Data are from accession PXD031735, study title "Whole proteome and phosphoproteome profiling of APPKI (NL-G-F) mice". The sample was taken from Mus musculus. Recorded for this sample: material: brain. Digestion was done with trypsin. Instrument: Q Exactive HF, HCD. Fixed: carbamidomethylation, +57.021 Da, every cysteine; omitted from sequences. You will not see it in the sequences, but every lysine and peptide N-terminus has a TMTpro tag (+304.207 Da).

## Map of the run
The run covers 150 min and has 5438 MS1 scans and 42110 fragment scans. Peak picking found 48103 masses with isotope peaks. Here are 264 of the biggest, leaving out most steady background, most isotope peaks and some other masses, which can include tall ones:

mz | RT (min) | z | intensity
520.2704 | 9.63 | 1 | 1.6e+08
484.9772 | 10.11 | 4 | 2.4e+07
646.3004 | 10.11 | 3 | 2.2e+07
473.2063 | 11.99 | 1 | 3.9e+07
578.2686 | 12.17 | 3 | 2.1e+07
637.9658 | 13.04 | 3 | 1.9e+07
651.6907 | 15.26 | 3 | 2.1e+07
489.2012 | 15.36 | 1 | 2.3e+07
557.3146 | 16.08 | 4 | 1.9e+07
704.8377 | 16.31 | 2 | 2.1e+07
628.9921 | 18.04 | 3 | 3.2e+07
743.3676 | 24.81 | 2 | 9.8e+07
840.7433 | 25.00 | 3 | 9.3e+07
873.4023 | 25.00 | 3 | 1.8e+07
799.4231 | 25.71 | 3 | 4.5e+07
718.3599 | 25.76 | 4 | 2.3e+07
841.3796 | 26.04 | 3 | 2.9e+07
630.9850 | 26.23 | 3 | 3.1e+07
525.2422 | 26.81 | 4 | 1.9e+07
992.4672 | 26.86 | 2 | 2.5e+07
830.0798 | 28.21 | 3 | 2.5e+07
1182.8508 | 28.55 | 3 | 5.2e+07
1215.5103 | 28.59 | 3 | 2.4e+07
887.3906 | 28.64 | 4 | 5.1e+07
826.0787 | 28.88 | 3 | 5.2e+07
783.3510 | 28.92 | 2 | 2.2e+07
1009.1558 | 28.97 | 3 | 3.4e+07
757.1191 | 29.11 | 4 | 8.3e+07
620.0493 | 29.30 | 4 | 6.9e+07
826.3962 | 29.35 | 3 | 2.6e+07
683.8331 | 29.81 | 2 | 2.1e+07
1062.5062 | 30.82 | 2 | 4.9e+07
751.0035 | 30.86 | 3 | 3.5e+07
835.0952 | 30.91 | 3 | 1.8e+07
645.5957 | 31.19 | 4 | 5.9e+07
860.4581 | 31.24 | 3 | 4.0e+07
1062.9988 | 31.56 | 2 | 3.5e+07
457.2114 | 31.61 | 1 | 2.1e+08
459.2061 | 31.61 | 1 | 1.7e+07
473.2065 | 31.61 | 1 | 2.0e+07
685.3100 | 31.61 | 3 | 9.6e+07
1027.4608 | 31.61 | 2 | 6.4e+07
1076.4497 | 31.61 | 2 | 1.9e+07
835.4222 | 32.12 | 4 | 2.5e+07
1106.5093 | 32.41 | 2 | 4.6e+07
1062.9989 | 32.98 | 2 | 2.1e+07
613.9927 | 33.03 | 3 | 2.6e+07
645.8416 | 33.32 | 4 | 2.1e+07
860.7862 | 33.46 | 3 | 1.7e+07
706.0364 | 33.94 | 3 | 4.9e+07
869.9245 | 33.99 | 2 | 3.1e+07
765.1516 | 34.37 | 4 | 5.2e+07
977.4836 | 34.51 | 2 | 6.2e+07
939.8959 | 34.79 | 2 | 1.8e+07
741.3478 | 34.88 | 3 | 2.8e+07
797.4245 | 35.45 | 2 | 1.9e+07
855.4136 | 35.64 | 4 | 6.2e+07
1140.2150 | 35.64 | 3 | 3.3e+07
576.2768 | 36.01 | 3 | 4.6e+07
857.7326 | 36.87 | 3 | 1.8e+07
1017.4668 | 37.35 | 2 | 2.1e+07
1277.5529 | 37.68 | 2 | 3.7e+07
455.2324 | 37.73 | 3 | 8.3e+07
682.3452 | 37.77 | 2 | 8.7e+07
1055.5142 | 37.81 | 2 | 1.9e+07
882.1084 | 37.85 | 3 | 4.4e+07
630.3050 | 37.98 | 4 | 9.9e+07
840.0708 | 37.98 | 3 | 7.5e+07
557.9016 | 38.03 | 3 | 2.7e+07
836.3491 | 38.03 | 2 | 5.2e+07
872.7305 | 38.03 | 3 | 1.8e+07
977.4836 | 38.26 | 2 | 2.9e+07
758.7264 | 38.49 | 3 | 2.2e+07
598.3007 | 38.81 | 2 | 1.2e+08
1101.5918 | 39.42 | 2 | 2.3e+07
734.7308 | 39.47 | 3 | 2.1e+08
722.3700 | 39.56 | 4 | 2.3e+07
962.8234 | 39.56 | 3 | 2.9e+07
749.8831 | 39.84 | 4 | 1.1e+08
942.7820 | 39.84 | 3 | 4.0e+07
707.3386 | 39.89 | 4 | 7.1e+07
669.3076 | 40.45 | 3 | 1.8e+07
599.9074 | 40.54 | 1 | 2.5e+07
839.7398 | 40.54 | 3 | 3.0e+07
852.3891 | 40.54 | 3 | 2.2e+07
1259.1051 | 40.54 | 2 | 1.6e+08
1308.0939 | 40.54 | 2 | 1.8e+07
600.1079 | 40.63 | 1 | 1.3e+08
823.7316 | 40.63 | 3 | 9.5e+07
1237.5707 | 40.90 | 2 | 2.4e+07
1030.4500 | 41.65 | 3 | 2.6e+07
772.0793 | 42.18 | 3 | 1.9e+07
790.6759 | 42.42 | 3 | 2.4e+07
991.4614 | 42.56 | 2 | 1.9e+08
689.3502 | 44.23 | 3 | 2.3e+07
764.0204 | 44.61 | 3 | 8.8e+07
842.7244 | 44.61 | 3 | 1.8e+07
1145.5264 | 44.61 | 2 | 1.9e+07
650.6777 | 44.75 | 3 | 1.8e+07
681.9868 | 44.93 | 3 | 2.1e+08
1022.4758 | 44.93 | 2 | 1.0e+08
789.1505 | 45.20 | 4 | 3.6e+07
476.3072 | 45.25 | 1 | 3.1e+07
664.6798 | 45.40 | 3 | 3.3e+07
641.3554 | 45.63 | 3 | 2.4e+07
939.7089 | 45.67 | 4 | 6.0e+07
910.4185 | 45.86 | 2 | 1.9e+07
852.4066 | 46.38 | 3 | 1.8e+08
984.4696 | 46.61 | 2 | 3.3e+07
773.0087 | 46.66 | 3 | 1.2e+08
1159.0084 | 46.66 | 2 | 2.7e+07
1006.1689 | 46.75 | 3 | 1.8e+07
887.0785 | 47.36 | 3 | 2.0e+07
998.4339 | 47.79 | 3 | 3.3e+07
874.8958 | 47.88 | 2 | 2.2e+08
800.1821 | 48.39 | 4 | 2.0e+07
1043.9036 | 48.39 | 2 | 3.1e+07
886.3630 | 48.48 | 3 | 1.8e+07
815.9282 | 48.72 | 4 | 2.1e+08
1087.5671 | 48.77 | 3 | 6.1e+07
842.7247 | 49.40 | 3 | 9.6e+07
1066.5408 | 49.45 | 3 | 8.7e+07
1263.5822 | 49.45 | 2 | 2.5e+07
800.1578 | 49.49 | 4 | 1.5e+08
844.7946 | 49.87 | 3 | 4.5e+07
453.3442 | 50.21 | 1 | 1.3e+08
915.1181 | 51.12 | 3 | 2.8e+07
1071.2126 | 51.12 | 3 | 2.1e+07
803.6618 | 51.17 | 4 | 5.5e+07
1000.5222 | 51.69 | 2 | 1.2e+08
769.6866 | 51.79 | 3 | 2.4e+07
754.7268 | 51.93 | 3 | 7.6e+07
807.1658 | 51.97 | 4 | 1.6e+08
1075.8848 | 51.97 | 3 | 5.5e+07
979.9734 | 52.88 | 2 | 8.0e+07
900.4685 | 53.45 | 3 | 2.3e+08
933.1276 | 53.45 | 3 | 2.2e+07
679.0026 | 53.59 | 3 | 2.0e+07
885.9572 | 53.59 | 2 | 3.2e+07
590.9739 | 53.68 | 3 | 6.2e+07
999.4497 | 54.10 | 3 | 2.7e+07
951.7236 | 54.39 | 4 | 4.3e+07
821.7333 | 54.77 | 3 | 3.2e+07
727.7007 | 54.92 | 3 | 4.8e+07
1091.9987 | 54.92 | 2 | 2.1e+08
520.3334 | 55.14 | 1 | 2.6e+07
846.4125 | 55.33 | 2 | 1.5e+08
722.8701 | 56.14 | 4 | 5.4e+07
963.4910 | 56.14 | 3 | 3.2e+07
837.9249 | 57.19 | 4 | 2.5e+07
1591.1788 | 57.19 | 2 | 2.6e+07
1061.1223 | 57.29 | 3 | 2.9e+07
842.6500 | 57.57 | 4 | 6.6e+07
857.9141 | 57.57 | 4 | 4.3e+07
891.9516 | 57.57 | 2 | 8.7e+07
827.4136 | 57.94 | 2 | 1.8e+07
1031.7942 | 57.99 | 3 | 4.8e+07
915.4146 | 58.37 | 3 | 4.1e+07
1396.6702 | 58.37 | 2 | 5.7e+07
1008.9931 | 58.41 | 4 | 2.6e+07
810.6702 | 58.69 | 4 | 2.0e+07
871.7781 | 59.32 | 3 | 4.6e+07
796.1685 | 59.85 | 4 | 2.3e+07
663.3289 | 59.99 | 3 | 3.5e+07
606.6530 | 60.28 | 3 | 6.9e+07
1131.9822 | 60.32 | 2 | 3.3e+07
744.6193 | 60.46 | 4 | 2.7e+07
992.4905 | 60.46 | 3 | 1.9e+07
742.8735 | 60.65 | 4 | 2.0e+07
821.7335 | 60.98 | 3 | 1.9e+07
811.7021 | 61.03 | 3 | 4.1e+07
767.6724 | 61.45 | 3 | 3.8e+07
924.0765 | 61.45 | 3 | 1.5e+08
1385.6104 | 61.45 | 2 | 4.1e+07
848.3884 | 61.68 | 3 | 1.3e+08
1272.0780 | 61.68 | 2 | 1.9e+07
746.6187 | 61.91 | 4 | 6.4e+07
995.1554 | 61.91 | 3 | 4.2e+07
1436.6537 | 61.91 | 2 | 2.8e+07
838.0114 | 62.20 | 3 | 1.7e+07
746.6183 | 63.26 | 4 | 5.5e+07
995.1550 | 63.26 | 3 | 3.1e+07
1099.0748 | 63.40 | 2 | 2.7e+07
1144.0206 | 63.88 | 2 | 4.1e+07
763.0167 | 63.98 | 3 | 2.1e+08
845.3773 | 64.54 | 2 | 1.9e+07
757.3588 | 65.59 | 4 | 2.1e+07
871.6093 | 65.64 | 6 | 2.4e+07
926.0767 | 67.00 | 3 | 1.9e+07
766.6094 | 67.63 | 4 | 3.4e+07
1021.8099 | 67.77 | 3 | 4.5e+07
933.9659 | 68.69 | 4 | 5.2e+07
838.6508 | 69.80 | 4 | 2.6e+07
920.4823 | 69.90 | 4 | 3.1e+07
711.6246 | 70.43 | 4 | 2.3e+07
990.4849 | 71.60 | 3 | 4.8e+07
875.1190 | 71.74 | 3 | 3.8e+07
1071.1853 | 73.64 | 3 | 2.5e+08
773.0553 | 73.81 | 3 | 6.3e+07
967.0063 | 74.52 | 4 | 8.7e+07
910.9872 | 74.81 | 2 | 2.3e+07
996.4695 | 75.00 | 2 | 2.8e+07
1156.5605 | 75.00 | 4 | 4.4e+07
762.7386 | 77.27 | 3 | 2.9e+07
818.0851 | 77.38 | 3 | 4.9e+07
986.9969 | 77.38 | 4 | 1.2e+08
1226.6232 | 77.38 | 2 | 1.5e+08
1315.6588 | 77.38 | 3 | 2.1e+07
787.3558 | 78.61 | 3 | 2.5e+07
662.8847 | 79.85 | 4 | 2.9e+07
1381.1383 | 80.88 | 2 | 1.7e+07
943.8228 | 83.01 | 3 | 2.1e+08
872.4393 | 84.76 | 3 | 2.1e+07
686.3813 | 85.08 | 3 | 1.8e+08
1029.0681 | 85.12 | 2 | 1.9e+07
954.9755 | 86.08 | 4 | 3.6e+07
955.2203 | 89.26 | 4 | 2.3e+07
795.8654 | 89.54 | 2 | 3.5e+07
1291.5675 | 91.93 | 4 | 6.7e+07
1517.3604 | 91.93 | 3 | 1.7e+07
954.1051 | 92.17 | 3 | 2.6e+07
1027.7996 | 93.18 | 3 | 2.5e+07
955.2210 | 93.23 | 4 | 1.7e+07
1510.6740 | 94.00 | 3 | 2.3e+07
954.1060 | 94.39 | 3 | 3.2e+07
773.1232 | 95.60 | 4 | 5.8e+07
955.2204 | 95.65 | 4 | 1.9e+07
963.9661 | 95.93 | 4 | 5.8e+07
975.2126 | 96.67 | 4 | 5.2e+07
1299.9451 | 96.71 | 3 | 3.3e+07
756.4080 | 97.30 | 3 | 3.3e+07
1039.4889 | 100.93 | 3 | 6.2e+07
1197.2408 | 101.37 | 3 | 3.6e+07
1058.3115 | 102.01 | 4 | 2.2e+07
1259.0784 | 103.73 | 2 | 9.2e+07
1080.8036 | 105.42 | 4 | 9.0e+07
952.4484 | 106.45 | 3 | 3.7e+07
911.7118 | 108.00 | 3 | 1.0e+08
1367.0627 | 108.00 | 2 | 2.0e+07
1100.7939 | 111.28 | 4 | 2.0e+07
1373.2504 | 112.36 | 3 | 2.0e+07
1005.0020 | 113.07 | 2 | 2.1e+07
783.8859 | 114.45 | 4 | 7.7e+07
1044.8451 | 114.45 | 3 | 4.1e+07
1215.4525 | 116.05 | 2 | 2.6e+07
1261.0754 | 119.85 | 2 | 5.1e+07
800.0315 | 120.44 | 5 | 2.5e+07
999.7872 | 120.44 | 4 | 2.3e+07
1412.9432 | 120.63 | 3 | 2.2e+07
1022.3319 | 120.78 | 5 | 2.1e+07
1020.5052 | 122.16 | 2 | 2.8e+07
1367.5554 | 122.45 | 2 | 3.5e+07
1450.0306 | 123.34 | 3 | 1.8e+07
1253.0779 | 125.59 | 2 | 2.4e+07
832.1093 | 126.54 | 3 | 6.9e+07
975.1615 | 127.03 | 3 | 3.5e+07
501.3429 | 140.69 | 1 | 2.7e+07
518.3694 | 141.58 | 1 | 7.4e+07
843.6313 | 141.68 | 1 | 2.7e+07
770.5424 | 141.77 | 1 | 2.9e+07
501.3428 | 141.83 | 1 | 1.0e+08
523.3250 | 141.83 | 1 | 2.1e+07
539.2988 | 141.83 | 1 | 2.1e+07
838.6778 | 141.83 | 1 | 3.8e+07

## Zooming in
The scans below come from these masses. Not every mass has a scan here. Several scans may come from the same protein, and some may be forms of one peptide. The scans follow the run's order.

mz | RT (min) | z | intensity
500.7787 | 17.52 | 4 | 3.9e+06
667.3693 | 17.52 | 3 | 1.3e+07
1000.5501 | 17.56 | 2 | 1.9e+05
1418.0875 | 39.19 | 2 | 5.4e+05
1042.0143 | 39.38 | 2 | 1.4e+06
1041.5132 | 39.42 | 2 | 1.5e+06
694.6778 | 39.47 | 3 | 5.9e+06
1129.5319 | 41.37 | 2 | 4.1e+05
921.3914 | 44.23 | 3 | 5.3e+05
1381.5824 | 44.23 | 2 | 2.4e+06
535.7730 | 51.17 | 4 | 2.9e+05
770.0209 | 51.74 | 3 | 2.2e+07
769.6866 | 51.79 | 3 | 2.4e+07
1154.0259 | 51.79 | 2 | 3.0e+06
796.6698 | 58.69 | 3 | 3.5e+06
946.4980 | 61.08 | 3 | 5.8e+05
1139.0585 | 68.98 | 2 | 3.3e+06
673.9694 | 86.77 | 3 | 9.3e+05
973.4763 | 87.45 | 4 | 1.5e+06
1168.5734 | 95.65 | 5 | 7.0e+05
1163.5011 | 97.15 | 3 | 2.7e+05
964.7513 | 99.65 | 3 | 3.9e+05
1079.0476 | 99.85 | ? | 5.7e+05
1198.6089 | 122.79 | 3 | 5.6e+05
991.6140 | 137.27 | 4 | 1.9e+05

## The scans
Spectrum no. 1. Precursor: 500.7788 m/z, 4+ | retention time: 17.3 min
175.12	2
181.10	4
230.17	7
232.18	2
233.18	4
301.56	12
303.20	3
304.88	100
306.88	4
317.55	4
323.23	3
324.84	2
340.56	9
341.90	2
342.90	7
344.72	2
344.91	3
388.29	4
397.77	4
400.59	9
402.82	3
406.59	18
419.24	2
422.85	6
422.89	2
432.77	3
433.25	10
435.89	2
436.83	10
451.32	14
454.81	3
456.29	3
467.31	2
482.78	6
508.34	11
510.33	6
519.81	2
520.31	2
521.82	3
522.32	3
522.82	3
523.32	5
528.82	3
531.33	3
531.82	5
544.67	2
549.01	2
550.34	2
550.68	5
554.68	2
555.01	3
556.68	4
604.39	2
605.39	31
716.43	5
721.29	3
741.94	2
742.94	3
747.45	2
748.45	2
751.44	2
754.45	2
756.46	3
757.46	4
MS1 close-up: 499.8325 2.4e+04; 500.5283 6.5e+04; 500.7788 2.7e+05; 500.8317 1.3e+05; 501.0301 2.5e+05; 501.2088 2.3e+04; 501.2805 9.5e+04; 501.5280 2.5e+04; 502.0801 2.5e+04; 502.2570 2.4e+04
Peaks accounted for: 451.32 is y1 +K, 508.34 is y2 +G, 605.39 is y3 +P, 303.20 is y3++, 397.77 is b2++ +GK, 317.55 is b3+++ +R, 344.72 is y4-H3PO4++, 467.31 is b3-NH3++, 510.33 is b4-H3PO4++
Likeliest peptide: GKRS(ph)PT(ph)PGK 99%

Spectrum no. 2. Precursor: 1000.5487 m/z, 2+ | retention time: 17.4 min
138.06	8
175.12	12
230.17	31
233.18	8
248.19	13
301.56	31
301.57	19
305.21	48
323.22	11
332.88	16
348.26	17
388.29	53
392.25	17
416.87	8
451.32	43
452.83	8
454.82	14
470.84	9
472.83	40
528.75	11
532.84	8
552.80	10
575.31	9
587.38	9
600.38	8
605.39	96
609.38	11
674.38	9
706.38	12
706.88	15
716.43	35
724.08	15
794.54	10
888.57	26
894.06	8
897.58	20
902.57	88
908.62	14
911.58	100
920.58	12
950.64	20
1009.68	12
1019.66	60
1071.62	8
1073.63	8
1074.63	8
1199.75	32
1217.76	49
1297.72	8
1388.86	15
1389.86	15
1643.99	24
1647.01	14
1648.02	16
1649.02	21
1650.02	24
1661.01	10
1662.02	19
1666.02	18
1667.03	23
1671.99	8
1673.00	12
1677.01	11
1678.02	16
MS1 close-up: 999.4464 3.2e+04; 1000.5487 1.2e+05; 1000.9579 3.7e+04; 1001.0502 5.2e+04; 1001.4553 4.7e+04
Peaks accounted for: 451.32 is y1 +K, 605.39 is y3 +PG, 794.54 is b2 +GK, 950.64 is b3 +R, 587.38 is y3-H2O, 1019.66 is b4-H3PO4, 1297.72 is b6-H3PO4, 305.21 is intact tag
Likeliest peptide: GKRS(ph)PT(ph)PGK 98%

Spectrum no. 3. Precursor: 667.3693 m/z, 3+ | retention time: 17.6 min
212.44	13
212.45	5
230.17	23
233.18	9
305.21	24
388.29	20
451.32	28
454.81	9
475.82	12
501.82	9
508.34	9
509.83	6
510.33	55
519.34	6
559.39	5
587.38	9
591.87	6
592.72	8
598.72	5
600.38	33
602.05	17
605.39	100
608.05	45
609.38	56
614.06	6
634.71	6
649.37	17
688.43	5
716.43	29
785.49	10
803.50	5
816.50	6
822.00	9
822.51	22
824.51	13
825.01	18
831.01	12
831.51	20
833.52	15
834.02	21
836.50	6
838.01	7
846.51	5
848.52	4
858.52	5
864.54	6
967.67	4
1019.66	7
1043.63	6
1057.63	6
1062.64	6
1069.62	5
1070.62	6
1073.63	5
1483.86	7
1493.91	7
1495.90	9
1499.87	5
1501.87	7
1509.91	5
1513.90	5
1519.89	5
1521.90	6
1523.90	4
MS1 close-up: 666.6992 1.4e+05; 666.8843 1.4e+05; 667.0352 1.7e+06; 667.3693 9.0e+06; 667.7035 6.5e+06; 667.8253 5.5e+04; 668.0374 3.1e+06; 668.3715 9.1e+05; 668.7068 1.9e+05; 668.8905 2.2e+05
The same neutral mass as scan 1, in a different charge state and at about the same time. Recurring here: that scan's y1, y2 and y3.
Peaks accounted for: 451.32 is y1 +K, 508.34 is y2 +G, 605.39 is y3 +P, 475.82 is b3++ +GKR, 587.38 is y3-H2O, 688.43 is y4-H3PO4, 785.49 is y5-H3PO4, 1019.66 is b4-H3PO4, 510.33 is b4-H3PO4++, 649.37 is b6-H3PO4++, 634.71 is precursor-H3PO4+++, 305.21 is intact tag
Likeliest peptide: GKRS(ph)PT(ph)PGK 99%

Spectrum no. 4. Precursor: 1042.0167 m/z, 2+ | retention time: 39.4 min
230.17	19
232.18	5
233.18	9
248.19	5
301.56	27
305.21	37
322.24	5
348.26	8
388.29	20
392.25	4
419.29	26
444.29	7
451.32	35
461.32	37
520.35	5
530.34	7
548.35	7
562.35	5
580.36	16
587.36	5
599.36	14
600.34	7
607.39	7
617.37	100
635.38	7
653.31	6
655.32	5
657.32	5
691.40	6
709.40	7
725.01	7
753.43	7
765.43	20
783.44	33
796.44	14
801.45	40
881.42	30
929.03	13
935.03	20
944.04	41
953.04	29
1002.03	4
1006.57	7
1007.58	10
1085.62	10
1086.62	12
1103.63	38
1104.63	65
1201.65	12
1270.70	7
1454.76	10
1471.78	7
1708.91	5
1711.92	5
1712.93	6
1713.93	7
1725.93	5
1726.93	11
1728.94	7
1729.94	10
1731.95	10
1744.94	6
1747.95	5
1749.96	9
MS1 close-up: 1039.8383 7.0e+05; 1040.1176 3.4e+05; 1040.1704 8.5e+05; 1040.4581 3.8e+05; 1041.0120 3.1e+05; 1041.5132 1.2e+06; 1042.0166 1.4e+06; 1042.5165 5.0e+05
Peaks accounted for: 451.32 is y1 +K, 580.36 is y2 +E, 709.40 is y3 +E, 796.44 is y4 +S, 1006.57 is y6 +PL, 1103.63 is y7 +P, 461.32 is b1 +R, 548.35 is b2 +S, 562.35 is y2-H2O, 691.40 is y3-H2O, 1085.62 is y7-H2O, 530.34 is b2-H2O, 617.37 is b3-H3PO4, 881.42 is b5-H3PO4, 520.35 is a2, 653.31 is int PPLSEE, 305.21 is intact tag, 1007.58 is y6 M+1, 1086.62 is y7-H2O M+1, 1104.63 is y7 M+1
Likeliest peptide: RSS(ph)PS(ph)PPLSEEK at M+1 95%

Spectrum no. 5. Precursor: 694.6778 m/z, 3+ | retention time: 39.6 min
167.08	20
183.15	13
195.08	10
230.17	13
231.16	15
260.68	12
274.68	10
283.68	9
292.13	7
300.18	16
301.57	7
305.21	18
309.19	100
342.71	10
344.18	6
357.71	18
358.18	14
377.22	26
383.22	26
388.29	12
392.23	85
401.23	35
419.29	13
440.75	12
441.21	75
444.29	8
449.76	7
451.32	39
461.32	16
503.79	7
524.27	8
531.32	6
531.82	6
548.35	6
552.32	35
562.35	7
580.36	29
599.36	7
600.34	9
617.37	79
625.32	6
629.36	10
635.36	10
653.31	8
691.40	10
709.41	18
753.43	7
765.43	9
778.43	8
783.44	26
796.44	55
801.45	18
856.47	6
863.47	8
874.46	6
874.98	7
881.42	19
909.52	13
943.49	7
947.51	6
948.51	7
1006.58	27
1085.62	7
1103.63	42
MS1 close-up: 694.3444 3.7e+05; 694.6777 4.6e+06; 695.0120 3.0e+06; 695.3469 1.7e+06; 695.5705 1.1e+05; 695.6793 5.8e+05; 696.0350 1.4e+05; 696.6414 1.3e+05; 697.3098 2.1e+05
Peaks accounted for: 451.32 is y1 +K, 580.36 is y2 +E, 709.41 is y3 +E, 796.44 is y4 +S, 909.52 is y5 +L, 1006.58 is y6 +P, 503.79 is y6++, 1103.63 is y7 +P, 552.32 is y7++, 461.32 is b1 +R, 231.16 is b1++, 548.35 is b2 +S, 274.68 is b2++, 358.18 is b3++ +S(ph), 562.35 is y2-H2O, 691.40 is y3-H2O, 778.43 is y4-H2O, 1085.62 is y7-H2O, 635.36 is y9-H3PO4++, 531.32 is b2-NH3, 617.37 is b3-H3PO4, 309.19 is b3-H3PO4++, 357.71 is b4-H3PO4++, 881.42 is b5-H3PO4, 441.21 is b5-H3PO4++, 524.27 is int PPLSE, 653.31 is int PPLSEE, 305.21 is intact tag
Likeliest peptide: RSS(ph)PS(ph)PPLSEEK 99%

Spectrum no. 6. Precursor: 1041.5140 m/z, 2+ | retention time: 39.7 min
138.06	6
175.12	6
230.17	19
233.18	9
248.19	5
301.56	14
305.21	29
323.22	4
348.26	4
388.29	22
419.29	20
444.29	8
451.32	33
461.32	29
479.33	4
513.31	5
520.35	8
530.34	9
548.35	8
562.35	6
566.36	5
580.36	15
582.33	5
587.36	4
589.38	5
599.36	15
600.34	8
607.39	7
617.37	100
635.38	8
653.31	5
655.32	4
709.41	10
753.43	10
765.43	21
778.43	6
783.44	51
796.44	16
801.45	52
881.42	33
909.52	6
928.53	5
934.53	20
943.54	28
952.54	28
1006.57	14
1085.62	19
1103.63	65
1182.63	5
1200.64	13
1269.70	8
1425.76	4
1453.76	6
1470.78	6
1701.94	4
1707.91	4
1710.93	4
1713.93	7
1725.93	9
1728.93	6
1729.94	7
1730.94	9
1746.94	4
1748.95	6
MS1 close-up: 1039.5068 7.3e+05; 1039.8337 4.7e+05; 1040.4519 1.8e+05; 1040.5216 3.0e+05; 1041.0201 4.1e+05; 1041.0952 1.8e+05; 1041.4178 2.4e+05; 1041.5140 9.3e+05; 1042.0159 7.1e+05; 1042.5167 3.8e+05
Same neutral mass as scan 5, in a different charge state and at about the same time. The peaks in common include scan 5's b2, y1, y2, y3, y4, y5, y6 and y7.
Peaks accounted for: 451.32 is y1 +K, 580.36 is y2 +E, 709.41 is y3 +E, 796.44 is y4 +S, 909.52 is y5 +L, 1006.57 is y6 +P, 1103.63 is y7 +P, 461.32 is b1 +R, 548.35 is b2 +S, 562.35 is y2-H2O, 778.43 is y4-H2O, 1085.62 is y7-H2O, 1269.70 is y9-H3PO4, 530.34 is b2-H2O, 617.37 is b3-H3PO4, 881.42 is b5-H3PO4, 520.35 is a2, 653.31 is int PPLSEE, 305.21 is intact tag
Likeliest peptide: RSS(ph)PS(ph)PPLSEEK 95%

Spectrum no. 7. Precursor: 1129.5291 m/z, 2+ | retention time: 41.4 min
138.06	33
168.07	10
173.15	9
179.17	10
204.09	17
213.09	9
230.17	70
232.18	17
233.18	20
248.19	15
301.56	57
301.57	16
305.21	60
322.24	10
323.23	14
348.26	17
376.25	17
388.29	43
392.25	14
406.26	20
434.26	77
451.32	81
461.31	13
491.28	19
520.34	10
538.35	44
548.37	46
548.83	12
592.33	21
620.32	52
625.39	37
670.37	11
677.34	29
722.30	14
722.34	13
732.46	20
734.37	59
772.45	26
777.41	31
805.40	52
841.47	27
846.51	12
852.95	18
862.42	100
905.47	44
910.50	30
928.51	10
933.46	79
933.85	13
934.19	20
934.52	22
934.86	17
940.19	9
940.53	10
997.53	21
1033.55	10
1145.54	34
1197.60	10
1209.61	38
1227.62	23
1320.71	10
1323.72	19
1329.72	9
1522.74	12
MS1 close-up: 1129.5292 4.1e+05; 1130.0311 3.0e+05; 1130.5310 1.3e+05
Peaks accounted for: 451.32 is y1 +K, 538.35 is y2 +S, 625.39 is y3 +S, 772.45 is y4 +F, 434.26 is b1 +E, 491.28 is b2 +G, 620.32 is b3 +E, 677.34 is b4 +G, 734.37 is b5 +G, 805.40 is b6 +A, 862.42 is b7 +G, 933.46 is b8 +A, 1145.54 is b10 +PD, 520.34 is y2-H2O, 841.47 is y5-H3PO4, 928.51 is y6-H3PO4, 1227.62 is y9-H3PO4, 406.26 is a1, 592.33 is a3, 777.41 is a6, 905.47 is a8, 213.09 is int PD, 305.21 is intact tag
Likeliest peptide: EGEGGAGAPDSSS(ph)FSSK 80%; EGEGGAGAPDSS(ph)SFSSK 15%
Too few site-determining ions to place the modification firmly.

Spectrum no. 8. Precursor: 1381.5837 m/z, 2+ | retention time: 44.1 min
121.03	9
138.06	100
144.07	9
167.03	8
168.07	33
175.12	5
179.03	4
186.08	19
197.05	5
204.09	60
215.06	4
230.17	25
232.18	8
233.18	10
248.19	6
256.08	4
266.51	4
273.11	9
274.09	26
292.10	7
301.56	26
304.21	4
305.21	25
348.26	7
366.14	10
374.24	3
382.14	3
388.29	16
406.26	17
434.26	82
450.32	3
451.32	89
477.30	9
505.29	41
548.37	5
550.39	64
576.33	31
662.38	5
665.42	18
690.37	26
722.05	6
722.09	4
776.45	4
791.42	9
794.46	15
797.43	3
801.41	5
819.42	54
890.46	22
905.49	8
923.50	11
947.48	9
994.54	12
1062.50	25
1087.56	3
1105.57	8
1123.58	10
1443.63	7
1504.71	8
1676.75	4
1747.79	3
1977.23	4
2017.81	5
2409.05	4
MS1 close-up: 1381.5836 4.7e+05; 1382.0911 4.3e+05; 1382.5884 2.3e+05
Peaks accounted for: 451.32 is y1 +K, 550.39 is y2 +V, 665.42 is y3 +D, 794.46 is y4 +E, 923.50 is y5 +E, 994.54 is y6 +A, 1123.58 is y7 +E, 434.26 is b1 +E, 505.29 is b2 +A, 576.33 is b3 +A, 690.37 is b4 +N, 819.42 is b5 +E, 890.46 is b6 +A, 947.48 is b7 +G, 1062.50 is b8 +D, 776.45 is y4-H2O, 905.49 is y5-H2O, 1105.57 is y7-H2O, 801.41 is b5-H2O, 406.26 is a1, 477.30 is a2, 662.38 is a4, 791.42 is a5, 305.21 is intact tag
Likeliest peptide: EAANEAGDS(ph)S(ph)QDEAEEDVK 99%

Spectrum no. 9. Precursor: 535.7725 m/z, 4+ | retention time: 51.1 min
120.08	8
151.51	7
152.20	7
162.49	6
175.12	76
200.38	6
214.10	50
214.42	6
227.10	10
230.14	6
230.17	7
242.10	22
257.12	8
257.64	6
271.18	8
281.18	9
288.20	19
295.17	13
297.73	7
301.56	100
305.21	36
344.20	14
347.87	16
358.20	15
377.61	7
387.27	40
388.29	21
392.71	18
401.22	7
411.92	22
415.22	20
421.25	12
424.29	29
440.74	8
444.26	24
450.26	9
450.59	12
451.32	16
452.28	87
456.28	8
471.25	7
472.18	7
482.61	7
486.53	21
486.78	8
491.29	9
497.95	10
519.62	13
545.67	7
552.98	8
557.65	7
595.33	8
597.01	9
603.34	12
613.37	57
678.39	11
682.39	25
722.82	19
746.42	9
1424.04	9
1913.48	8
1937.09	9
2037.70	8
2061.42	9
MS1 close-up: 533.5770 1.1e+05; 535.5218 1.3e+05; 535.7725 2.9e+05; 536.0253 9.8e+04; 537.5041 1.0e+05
Peaks accounted for: 175.12 is y1 +R, 288.20 is y2 +L, 387.27 is y3 +V, 613.37 is y5 +PE, 452.28 is b1 +F, 295.17 is b2++ +H, 271.18 is y2-NH3, 682.39 is y6-H3PO4, 358.20 is b4-H3PO4++, 415.22 is b5-H3PO4++, 424.29 is a1, 120.08 is F immonium, 305.21 is intact tag
Likeliest peptide: FHS(ph)GNKS(ph)PEVLR at M+1 99%

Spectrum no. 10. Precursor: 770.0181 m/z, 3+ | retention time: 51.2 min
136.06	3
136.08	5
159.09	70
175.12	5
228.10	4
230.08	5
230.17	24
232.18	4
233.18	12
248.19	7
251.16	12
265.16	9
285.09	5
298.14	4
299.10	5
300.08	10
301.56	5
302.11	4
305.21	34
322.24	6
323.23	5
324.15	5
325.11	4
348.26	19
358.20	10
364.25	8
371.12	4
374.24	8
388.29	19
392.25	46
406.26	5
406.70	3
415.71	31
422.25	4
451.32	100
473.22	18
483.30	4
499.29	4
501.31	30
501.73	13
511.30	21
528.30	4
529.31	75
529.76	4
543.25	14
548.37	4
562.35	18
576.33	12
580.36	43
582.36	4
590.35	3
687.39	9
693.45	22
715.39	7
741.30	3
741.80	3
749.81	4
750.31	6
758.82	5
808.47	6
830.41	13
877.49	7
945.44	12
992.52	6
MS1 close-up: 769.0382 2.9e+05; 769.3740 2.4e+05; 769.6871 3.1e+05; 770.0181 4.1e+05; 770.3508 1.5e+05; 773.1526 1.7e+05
Peaks accounted for: 451.32 is y1 +K, 580.36 is y2 +E, 693.45 is y3 +L, 808.47 is y4 +D, 392.25 is b1 +S, 529.31 is b2 +H, 265.16 is b2++, 715.39 is b3 +W, 358.20 is b3++, 830.41 is b4 +D, 415.71 is b4++, 945.44 is b5 +D, 473.22 is b5++, 501.73 is b6++ +G, 562.35 is y2-H2O, 877.49 is y5-H3PO4, 992.52 is y6-H3PO4, 511.30 is b2-H2O, 406.70 is b4-H2O++, 543.25 is b7-H2O++, 758.82 is b11-H3PO4++, 364.25 is a1, 501.31 is a2, 687.39 is a3, 230.08 is int ND, 302.11 is int WD, 324.15 is int HW, 159.09 is W immonium, 305.21 is intact tag
Likeliest peptide: SHWDDGTNDS(ph)DLEK at M+1 65%; SHWDDGT(ph)NDSDLEK at M+1 30%
Too few site-determining ions to place the modification firmly.

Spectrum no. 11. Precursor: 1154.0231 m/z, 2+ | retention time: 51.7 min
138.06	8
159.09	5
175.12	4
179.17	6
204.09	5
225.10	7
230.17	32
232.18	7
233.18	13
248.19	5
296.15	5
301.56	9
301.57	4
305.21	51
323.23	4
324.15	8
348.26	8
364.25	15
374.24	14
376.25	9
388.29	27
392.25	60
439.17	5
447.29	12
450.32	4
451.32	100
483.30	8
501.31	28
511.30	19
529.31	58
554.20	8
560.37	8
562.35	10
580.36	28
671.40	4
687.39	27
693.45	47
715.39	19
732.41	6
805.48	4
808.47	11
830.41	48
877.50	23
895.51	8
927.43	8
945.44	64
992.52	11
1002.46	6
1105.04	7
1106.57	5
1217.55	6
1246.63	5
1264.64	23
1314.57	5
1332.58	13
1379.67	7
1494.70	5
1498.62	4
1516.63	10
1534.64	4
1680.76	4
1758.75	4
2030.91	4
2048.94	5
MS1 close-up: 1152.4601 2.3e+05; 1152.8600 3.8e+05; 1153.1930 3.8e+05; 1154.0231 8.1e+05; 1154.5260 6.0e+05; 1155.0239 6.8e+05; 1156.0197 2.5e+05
Peaks accounted for: 451.32 is y1 +K, 580.36 is y2 +E, 693.45 is y3 +L, 808.47 is y4 +D, 392.25 is b1 +S, 529.31 is b2 +H, 715.39 is b3 +W, 830.41 is b4 +D, 945.44 is b5 +D, 1002.46 is b6 +G, 1217.55 is b8 +TN, 1332.58 is b9 +D, 562.35 is y2-H2O, 877.50 is y5-H3PO4, 992.52 is y6-H3PO4, 1106.57 is y7-H3PO4, 1264.64 is y9-H3PO4, 1379.67 is y10-H3PO4, 1494.70 is y11-H3PO4, 1680.76 is y12-H3PO4, 511.30 is b2-H2O, 927.43 is b5-H2O, 1314.57 is b9-H2O, 1516.63 is b11-H3PO4, 1758.75 is b13-H3PO4, 364.25 is a1, 501.31 is a2, 687.39 is a3, 1105.04 is precursor-H3PO4++, 296.15 is int HW-CO, 324.15 is int HW, 439.17 is int HWD, 554.20 is int HWDD, 159.09 is W immonium, 305.21 is intact tag
Likeliest peptide: SHWDDGTNDS(ph)DLEK 99%

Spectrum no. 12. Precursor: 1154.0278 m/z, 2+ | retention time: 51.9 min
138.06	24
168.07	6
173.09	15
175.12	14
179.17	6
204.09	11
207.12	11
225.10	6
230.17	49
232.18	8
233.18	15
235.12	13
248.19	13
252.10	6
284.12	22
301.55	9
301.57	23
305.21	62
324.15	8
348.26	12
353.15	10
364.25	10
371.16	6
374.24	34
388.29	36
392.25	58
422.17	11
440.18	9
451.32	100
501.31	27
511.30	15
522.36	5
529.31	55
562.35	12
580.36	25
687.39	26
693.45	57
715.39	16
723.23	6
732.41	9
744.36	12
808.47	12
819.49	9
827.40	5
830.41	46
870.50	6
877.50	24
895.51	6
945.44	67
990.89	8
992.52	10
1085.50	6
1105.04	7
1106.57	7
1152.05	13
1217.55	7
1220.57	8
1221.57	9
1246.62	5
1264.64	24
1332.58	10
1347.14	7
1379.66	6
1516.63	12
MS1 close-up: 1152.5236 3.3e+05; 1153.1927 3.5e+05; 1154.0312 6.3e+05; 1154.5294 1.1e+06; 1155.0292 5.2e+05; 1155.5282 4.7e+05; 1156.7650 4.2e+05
Same precursor as scan 11 and at about the same time. The peaks in common include scan 11's b4, b5, b8, b9, y1, y2, y3 and y4.
Peaks accounted for: 451.32 is y1 +K, 580.36 is y2 +E, 693.45 is y3 +L, 808.47 is y4 +D, 392.25 is b1 +S, 529.31 is b2 +H, 715.39 is b3 +W, 830.41 is b4 +D, 945.44 is b5 +D, 1217.55 is b8 +GTN, 1332.58 is b9 +D, 562.35 is y2-H2O, 877.50 is y5-H3PO4, 992.52 is y6-H3PO4, 1106.57 is y7-H3PO4, 1264.64 is y9-H3PO4, 1379.66 is y10-H3PO4, 511.30 is b2-H2O, 1085.50 is b7-H2O, 1516.63 is b11-H3PO4, 364.25 is a1, 501.31 is a2, 687.39 is a3, 1105.04 is precursor-H3PO4++, 324.15 is int HW, 305.21 is intact tag
Likeliest peptide: SHWDDGTNDS(ph)DLEK 99%

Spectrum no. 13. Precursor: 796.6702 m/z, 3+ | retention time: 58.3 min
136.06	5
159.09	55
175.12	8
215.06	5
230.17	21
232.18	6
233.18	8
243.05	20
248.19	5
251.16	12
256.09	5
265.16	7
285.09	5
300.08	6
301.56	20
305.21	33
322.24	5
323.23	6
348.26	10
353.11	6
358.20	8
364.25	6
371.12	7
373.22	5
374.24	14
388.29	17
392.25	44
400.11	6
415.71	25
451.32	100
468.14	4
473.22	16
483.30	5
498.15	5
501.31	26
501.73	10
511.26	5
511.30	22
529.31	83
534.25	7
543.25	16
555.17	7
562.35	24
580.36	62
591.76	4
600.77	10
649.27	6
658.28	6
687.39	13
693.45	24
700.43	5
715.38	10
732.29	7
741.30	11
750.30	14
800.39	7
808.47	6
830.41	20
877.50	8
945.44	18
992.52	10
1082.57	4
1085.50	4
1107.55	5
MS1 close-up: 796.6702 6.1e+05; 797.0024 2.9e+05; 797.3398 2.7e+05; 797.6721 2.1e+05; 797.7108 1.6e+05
Relative to scan 12, this peptide measures about 80.95 Da heavier. The peaks in common include scan 12's b2, b3, b4, b5, y1, y2, y3 and y4.
Peaks accounted for: 451.32 is y1 +K, 580.36 is y2 +E, 693.45 is y3 +L, 808.47 is y4 +D, 392.25 is b1 +S, 529.31 is b2 +H, 265.16 is b2++, 715.38 is b3 +W, 358.20 is b3++, 830.41 is b4 +D, 415.71 is b4++, 945.44 is b5 +D, 473.22 is b5++, 501.73 is b6++ +G, 562.35 is y2-H2O, 877.50 is y5-H3PO4, 992.52 is y6-H3PO4, 1107.55 is y7-H3PO4, 511.30 is b2-H2O, 1085.50 is b7-H3PO4, 543.25 is b7-H3PO4++, 600.77 is b8-H3PO4++, 658.28 is b9-H3PO4++, 364.25 is a1, 501.31 is a2, 687.39 is a3, 159.09 is W immonium, 305.21 is intact tag
Likeliest peptide: SHWDDGT(ph)N(deam)DS(ph)DLEK 90%

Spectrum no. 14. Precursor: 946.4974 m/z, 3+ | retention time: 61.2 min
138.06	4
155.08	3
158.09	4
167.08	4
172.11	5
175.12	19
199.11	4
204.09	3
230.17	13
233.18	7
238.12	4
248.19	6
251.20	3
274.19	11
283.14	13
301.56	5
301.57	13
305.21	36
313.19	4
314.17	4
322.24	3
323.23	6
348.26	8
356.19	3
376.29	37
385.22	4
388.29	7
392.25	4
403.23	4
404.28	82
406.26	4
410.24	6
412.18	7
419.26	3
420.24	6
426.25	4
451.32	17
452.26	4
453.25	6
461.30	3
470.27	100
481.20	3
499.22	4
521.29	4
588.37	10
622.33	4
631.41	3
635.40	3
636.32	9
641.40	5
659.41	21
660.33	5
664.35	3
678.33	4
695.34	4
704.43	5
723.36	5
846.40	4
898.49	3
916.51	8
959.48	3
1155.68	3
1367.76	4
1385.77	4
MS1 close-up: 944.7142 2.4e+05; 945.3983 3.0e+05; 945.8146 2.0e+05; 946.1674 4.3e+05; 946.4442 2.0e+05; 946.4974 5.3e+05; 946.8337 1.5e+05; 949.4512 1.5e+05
Peaks accounted for: 175.12 is y1 +R, 470.27 is y4 +PPT, 404.28 is b1 +V, 588.37 is b3 +PS, 659.41 is b4 +A, 158.09 is y1-NH3, 356.19 is y3-NH3, 452.26 is y4-H2O, 453.25 is y4-NH3, 1385.77 is y10-H3PO4, 641.40 is b4-H2O, 376.29 is a1, 631.41 is a4, 155.08 is int PG, 199.11 is int PT, 283.14 is int PGQ, 412.18 is int PGQE, 499.22 is int PGQES, 305.21 is intact tag
Likeliest peptide: VPSAPGQESPVPDTKST(ph)PPTR at M+1 45%; VPSAPGQES(ph)PVPDTKSTPPTR at M+1 15%; VPSAPGQESPVPDT(ph)KSTPPTR at M+1 15%; VPSAPGQESPVPDTKS(ph)TPPTR at M+1 10%
Too few site-determining ions to place the modification firmly.

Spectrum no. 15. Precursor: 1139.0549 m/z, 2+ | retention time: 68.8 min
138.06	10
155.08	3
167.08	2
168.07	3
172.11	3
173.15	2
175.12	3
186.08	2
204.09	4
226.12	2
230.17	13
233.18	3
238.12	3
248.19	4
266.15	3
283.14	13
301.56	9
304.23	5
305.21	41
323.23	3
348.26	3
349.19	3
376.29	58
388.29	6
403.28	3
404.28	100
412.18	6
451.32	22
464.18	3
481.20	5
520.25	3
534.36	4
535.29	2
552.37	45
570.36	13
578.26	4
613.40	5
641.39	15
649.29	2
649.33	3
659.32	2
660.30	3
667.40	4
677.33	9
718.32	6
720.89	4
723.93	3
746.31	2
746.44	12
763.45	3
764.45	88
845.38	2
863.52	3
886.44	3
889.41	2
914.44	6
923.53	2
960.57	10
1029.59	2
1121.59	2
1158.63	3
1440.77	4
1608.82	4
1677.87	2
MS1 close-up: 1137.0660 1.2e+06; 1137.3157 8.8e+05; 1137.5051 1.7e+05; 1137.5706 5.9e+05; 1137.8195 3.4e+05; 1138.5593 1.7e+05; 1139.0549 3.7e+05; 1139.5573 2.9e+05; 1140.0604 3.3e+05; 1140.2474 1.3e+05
Peaks accounted for: 451.32 is y1 +K, 552.37 is y2 +T, 667.40 is y3 +D, 764.45 is y4 +P, 863.52 is y5 +V, 960.57 is y6 +P, 404.28 is b1 +V, 534.36 is y2-H2O, 746.44 is y4-H2O, 1029.59 is y7-H3PO4, 1158.63 is y8-H3PO4, 1440.77 is y11-H3PO4, 720.89 is y11-H3PO4++, 570.36 is b3-H3PO4, 641.39 is b4-H3PO4, 923.53 is b7-H3PO4, 376.29 is a1, 155.08 is int PG, 226.12 is int APG, 283.14 is int PGQ, 412.18 is int PGQE, 305.21 is intact tag
Likeliest peptide: VPS(ph)APGQES(ph)PVPDTK 99%

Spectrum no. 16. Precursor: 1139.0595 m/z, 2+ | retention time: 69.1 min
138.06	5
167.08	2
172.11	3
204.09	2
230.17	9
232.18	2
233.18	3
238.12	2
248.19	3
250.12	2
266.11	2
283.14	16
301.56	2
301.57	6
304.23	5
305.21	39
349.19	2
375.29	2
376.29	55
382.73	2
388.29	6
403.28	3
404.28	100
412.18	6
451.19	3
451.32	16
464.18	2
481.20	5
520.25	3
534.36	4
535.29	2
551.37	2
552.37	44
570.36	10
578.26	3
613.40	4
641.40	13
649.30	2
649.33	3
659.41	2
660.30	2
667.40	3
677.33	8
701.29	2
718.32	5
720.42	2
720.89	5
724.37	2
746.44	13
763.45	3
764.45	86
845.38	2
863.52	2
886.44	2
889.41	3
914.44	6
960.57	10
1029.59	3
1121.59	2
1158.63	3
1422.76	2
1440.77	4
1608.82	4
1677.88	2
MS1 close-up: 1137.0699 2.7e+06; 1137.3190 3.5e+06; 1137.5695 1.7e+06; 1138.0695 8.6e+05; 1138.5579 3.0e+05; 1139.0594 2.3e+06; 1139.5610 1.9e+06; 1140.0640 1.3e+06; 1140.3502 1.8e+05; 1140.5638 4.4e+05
The same precursor as scan 15 and at about the same time. Recurring here: that scan's b1, y1, y2, y3, y4, y5 and y6.
Peaks accounted for: 451.32 is y1 +K, 552.37 is y2 +T, 667.40 is y3 +D, 764.45 is y4 +P, 863.52 is y5 +V, 960.57 is y6 +P, 404.28 is b1 +V, 534.36 is y2-H2O, 746.44 is y4-H2O, 1029.59 is y7-H3PO4, 1158.63 is y8-H3PO4, 1440.77 is y11-H3PO4, 720.89 is y11-H3PO4++, 570.36 is b3-H3PO4, 641.40 is b4-H3PO4, 376.29 is a1, 283.14 is int PGQ, 412.18 is int PGQE, 305.21 is intact tag
Likeliest peptide: VPS(ph)APGQES(ph)PVPDTK 99%

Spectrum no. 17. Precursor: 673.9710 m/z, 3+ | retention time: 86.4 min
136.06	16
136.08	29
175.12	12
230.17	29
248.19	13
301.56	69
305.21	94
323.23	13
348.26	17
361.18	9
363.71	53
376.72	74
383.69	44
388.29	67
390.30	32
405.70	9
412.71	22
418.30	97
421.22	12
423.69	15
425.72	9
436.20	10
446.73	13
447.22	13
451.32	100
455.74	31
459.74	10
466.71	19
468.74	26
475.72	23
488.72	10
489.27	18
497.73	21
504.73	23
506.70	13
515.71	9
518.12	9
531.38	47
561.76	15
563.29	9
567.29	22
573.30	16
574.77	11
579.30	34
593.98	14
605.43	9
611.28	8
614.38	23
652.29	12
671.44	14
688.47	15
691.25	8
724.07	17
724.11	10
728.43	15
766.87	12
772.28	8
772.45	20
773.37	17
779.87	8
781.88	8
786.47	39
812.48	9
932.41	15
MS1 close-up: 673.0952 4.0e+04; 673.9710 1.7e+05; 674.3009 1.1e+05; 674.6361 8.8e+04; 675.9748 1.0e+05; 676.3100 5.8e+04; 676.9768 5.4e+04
Peaks accounted for: nothing assigned
Likeliest peptide: none found

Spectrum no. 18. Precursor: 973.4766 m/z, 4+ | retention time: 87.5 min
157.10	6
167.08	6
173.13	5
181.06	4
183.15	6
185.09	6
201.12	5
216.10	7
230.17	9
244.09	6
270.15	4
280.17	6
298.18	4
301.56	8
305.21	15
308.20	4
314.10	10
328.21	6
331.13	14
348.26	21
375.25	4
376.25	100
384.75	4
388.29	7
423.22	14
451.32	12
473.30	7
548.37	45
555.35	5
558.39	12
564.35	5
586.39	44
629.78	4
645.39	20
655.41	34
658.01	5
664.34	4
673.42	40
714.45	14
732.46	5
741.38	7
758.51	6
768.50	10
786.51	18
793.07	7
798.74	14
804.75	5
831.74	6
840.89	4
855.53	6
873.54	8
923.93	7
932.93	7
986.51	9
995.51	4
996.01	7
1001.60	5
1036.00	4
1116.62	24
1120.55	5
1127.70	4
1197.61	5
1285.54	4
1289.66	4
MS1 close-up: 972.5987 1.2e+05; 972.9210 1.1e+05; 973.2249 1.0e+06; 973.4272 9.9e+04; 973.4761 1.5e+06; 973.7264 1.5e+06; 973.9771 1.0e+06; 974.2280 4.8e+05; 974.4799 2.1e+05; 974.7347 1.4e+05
Peaks accounted for: 451.32 is y1 +K, 548.37 is y2 +P, 732.46 is y4 +PS, 376.25 is b1 +A, 473.30 is b2 +P, 586.39 is b3 +I, 673.42 is b4 +S, 786.51 is b5 +L, 873.54 is b6 +S, 1001.60 is b7 +Q, 1116.62 is b8 +D, 714.45 is y4-H2O, 1127.70 is y7-H3PO4, 564.35 is y7-H3PO4++, 995.51 is y16-H3PO4++, 655.41 is b4-H2O, 768.50 is b5-H2O, 855.53 is b6-H2O, 348.26 is a1, 558.39 is a3, 758.51 is a5, 157.10 is int PS-CO, 167.08 is int PS-H2O, 173.13 is int IS-CO, 185.09 is int PS, 201.12 is int IS, 216.10 is int SQ, 244.09 is int QD, 280.17 is int PIS-H2O, 298.18 is int PIS, 308.20 is int PPL, 331.13 is int SQD, 423.22 is int PPLN(deam), 305.21 is intact tag, 996.01 is y16-H3PO4++ M+1
Likeliest peptide: APISLSQDPS(ph)PPLN(deam)GSTTSCGPDRRT(ph)PSPK at M+1 60%; APISLSQDPS(ph)PPLNGSTTSCGPDRRT(ph)PSPK at M+2 15%; APISLSQDPS(ph)PPLNGSTTSCGPDRRTPS(ph)PK at M+2 5%; something unlisted 20%

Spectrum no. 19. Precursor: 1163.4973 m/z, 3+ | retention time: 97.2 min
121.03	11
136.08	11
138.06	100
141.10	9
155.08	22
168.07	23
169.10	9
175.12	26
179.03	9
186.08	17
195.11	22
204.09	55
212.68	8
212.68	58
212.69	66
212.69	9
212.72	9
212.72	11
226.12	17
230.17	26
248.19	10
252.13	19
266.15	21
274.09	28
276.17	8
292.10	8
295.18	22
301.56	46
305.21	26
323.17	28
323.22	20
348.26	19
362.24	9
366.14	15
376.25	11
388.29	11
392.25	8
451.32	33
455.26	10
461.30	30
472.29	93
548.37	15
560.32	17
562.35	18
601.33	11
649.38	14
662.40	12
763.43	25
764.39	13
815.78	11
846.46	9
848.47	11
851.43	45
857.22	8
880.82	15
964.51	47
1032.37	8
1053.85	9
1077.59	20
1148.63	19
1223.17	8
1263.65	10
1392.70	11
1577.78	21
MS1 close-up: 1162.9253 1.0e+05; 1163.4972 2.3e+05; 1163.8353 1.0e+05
Peaks accounted for: nothing assigned
Likeliest peptide: no peptide assigned

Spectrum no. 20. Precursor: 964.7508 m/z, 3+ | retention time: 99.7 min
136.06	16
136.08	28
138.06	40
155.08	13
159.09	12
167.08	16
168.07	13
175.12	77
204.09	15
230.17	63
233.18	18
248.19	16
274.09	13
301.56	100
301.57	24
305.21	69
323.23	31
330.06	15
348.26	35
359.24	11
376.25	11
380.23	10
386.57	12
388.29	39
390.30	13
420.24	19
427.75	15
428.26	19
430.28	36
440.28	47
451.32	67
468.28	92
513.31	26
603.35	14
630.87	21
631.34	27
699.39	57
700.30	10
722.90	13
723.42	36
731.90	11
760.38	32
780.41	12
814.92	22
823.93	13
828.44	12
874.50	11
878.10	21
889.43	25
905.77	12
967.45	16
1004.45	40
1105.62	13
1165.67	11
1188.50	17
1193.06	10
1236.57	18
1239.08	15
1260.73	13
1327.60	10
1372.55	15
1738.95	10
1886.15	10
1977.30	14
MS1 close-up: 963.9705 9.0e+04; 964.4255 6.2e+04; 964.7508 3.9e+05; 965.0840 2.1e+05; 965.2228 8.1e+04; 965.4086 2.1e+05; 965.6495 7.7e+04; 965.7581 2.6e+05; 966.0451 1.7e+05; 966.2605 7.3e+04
Peaks accounted for: 175.12 is y1 +R, 359.24 is y3 +AL, 430.28 is y4 +A, 468.28 is b1 +Y, 631.34 is b2 +Y, 760.38 is b3 +E, 889.43 is b4 +E, 1004.45 is b5 +D, 513.31 is y5-CH4SO, 699.39 is y6-CH4SO, 828.44 is y7-CH4SO, 1260.73 is y8-CH4SO, 1188.50 is b7-H3PO4, 440.28 is a1, 603.35 is a2, 136.08 is Y immonium, 159.09 is W immonium, 305.21 is intact tag
Likeliest peptide: YYEEDS(ph)DS(ph)DKEWM(ox)AALR 98%

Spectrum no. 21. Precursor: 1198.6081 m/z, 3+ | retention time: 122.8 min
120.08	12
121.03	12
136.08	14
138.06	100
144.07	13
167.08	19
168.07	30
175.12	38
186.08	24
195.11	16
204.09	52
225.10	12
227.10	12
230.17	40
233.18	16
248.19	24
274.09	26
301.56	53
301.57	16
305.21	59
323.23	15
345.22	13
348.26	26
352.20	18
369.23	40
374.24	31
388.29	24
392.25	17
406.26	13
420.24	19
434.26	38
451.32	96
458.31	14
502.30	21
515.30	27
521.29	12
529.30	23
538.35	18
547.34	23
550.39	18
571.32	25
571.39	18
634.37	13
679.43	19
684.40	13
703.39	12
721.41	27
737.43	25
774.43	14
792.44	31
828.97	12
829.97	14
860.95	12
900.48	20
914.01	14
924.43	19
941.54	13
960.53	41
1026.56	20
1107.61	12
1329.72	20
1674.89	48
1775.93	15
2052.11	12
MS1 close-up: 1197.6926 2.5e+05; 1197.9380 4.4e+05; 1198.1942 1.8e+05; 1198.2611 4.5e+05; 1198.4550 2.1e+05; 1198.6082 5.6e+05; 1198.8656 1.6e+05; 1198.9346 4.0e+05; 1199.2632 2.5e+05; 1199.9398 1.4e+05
Peaks accounted for: 175.12 is y1 +R, 369.23 is y3 +PP, 737.43 is y7, 1329.72 is y13, 1674.89 is y16 +PTF, 1775.93 is y17 +T, 434.26 is b1 +E, 547.34 is b2 +L, 634.37 is b3 +S, 721.41 is b4 +S, 792.44 is b5 +A, 352.20 is y3-NH3, 703.39 is b4-H2O, 774.43 is b5-H2O, 960.53 is b7-H3PO4, 860.95 is b14-H3PO4++, 406.26 is a1, 120.08 is F immonium, 136.08 is Y immonium, 305.21 is intact tag
Likeliest peptide: ELSSAVS(ph)PPNLHSDTPTFSYASLAGPTIPPR 90%

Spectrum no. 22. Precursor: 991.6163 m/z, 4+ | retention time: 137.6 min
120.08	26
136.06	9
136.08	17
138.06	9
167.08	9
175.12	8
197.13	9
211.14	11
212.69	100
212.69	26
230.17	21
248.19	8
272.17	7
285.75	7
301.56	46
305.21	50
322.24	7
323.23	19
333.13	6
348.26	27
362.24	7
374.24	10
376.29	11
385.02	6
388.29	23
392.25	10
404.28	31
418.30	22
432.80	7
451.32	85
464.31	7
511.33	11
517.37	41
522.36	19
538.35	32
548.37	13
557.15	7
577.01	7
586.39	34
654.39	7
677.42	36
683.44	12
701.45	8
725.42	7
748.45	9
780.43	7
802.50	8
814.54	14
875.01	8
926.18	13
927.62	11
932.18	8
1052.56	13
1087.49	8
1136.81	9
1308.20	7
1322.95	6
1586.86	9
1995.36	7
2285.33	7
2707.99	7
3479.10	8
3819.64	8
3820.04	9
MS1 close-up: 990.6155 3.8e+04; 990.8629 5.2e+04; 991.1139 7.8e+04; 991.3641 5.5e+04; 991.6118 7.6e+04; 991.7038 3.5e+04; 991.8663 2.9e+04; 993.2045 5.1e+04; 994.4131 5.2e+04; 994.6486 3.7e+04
Peaks accounted for: nothing assigned
Likeliest peptide: no reliable match

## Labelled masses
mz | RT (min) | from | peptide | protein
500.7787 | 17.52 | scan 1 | GKRS(ph)PT(ph)PGK | Map1a
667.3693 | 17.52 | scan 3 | GKRS(ph)PT(ph)PGK | Map1a
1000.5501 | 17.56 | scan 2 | GKRS(ph)PT(ph)PGK | Map1a
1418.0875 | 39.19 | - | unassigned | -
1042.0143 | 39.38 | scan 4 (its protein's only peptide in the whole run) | RSS(ph)PS(ph)PPLSEEK at M+1 | Snx11 (rests on one peptide)
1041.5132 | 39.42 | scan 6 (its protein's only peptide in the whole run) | RSS(ph)PS(ph)PPLSEEK | Snx11 (rests on one peptide)
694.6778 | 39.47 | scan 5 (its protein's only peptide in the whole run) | RSS(ph)PS(ph)PPLSEEK | Snx11 (rests on one peptide)
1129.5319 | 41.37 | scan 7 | EGEGGAGAPDSSS(ph)FSSK (site uncertain) | Map1a
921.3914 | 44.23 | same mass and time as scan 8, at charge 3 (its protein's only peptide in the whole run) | EAANEAGDS(ph)S(ph)QDEAEEDVK | Polr3e (rests on one peptide)
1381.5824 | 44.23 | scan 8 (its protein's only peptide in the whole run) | EAANEAGDS(ph)S(ph)QDEAEEDVK | Polr3e (rests on one peptide)
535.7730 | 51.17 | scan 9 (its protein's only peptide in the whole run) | FHS(ph)GNKS(ph)PEVLR at M+1 | Clcc1 (rests on one peptide)
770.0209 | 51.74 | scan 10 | SHWDDGTNDS(ph)DLEK at M+1 (site uncertain) | Map1a
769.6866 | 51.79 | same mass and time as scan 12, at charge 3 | SHWDDGTNDS(ph)DLEK | Map1a
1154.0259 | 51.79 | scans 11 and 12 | SHWDDGTNDS(ph)DLEK | Map1a
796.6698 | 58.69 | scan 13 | SHWDDGT(ph)N(deam)DS(ph)DLEK | Map1a
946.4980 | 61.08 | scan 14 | VPSAPGQESPVPDTKST(ph)PPTR at M+1 (site uncertain) | Map1a
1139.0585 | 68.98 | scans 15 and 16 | VPS(ph)APGQES(ph)PVPDTK | Map1a
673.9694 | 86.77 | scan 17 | unassigned | -
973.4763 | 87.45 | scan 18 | APISLSQDPS(ph)PPLN(deam)GSTTSCGPDRRT(ph)PSPK at M+1 (modification uncertain) | Map1a
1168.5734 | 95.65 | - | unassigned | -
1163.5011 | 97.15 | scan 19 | unassigned | -
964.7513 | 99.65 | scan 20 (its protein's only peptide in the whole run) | YYEEDS(ph)DS(ph)DKEWM(ox)AALR | Pja1 (rests on one peptide)
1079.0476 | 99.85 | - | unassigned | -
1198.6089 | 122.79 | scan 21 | ELSSAVS(ph)PPNLHSDTPTFSYASLAGPTIPPR | Map1a
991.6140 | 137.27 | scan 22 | unassigned | -

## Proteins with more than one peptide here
- Scans 1, 2, 3, 7, 10, 11, 12, 13, 14, 15, 16, 18 and 21: 7 peptides of Microtubule-associated protein 1A (Map1a, Q9QYR6). These scans cover residues 1781-1801, 1888-1904, 1987-2017, 2039-2068, 2073-2086 and 2600-2608 of its 2776 residues.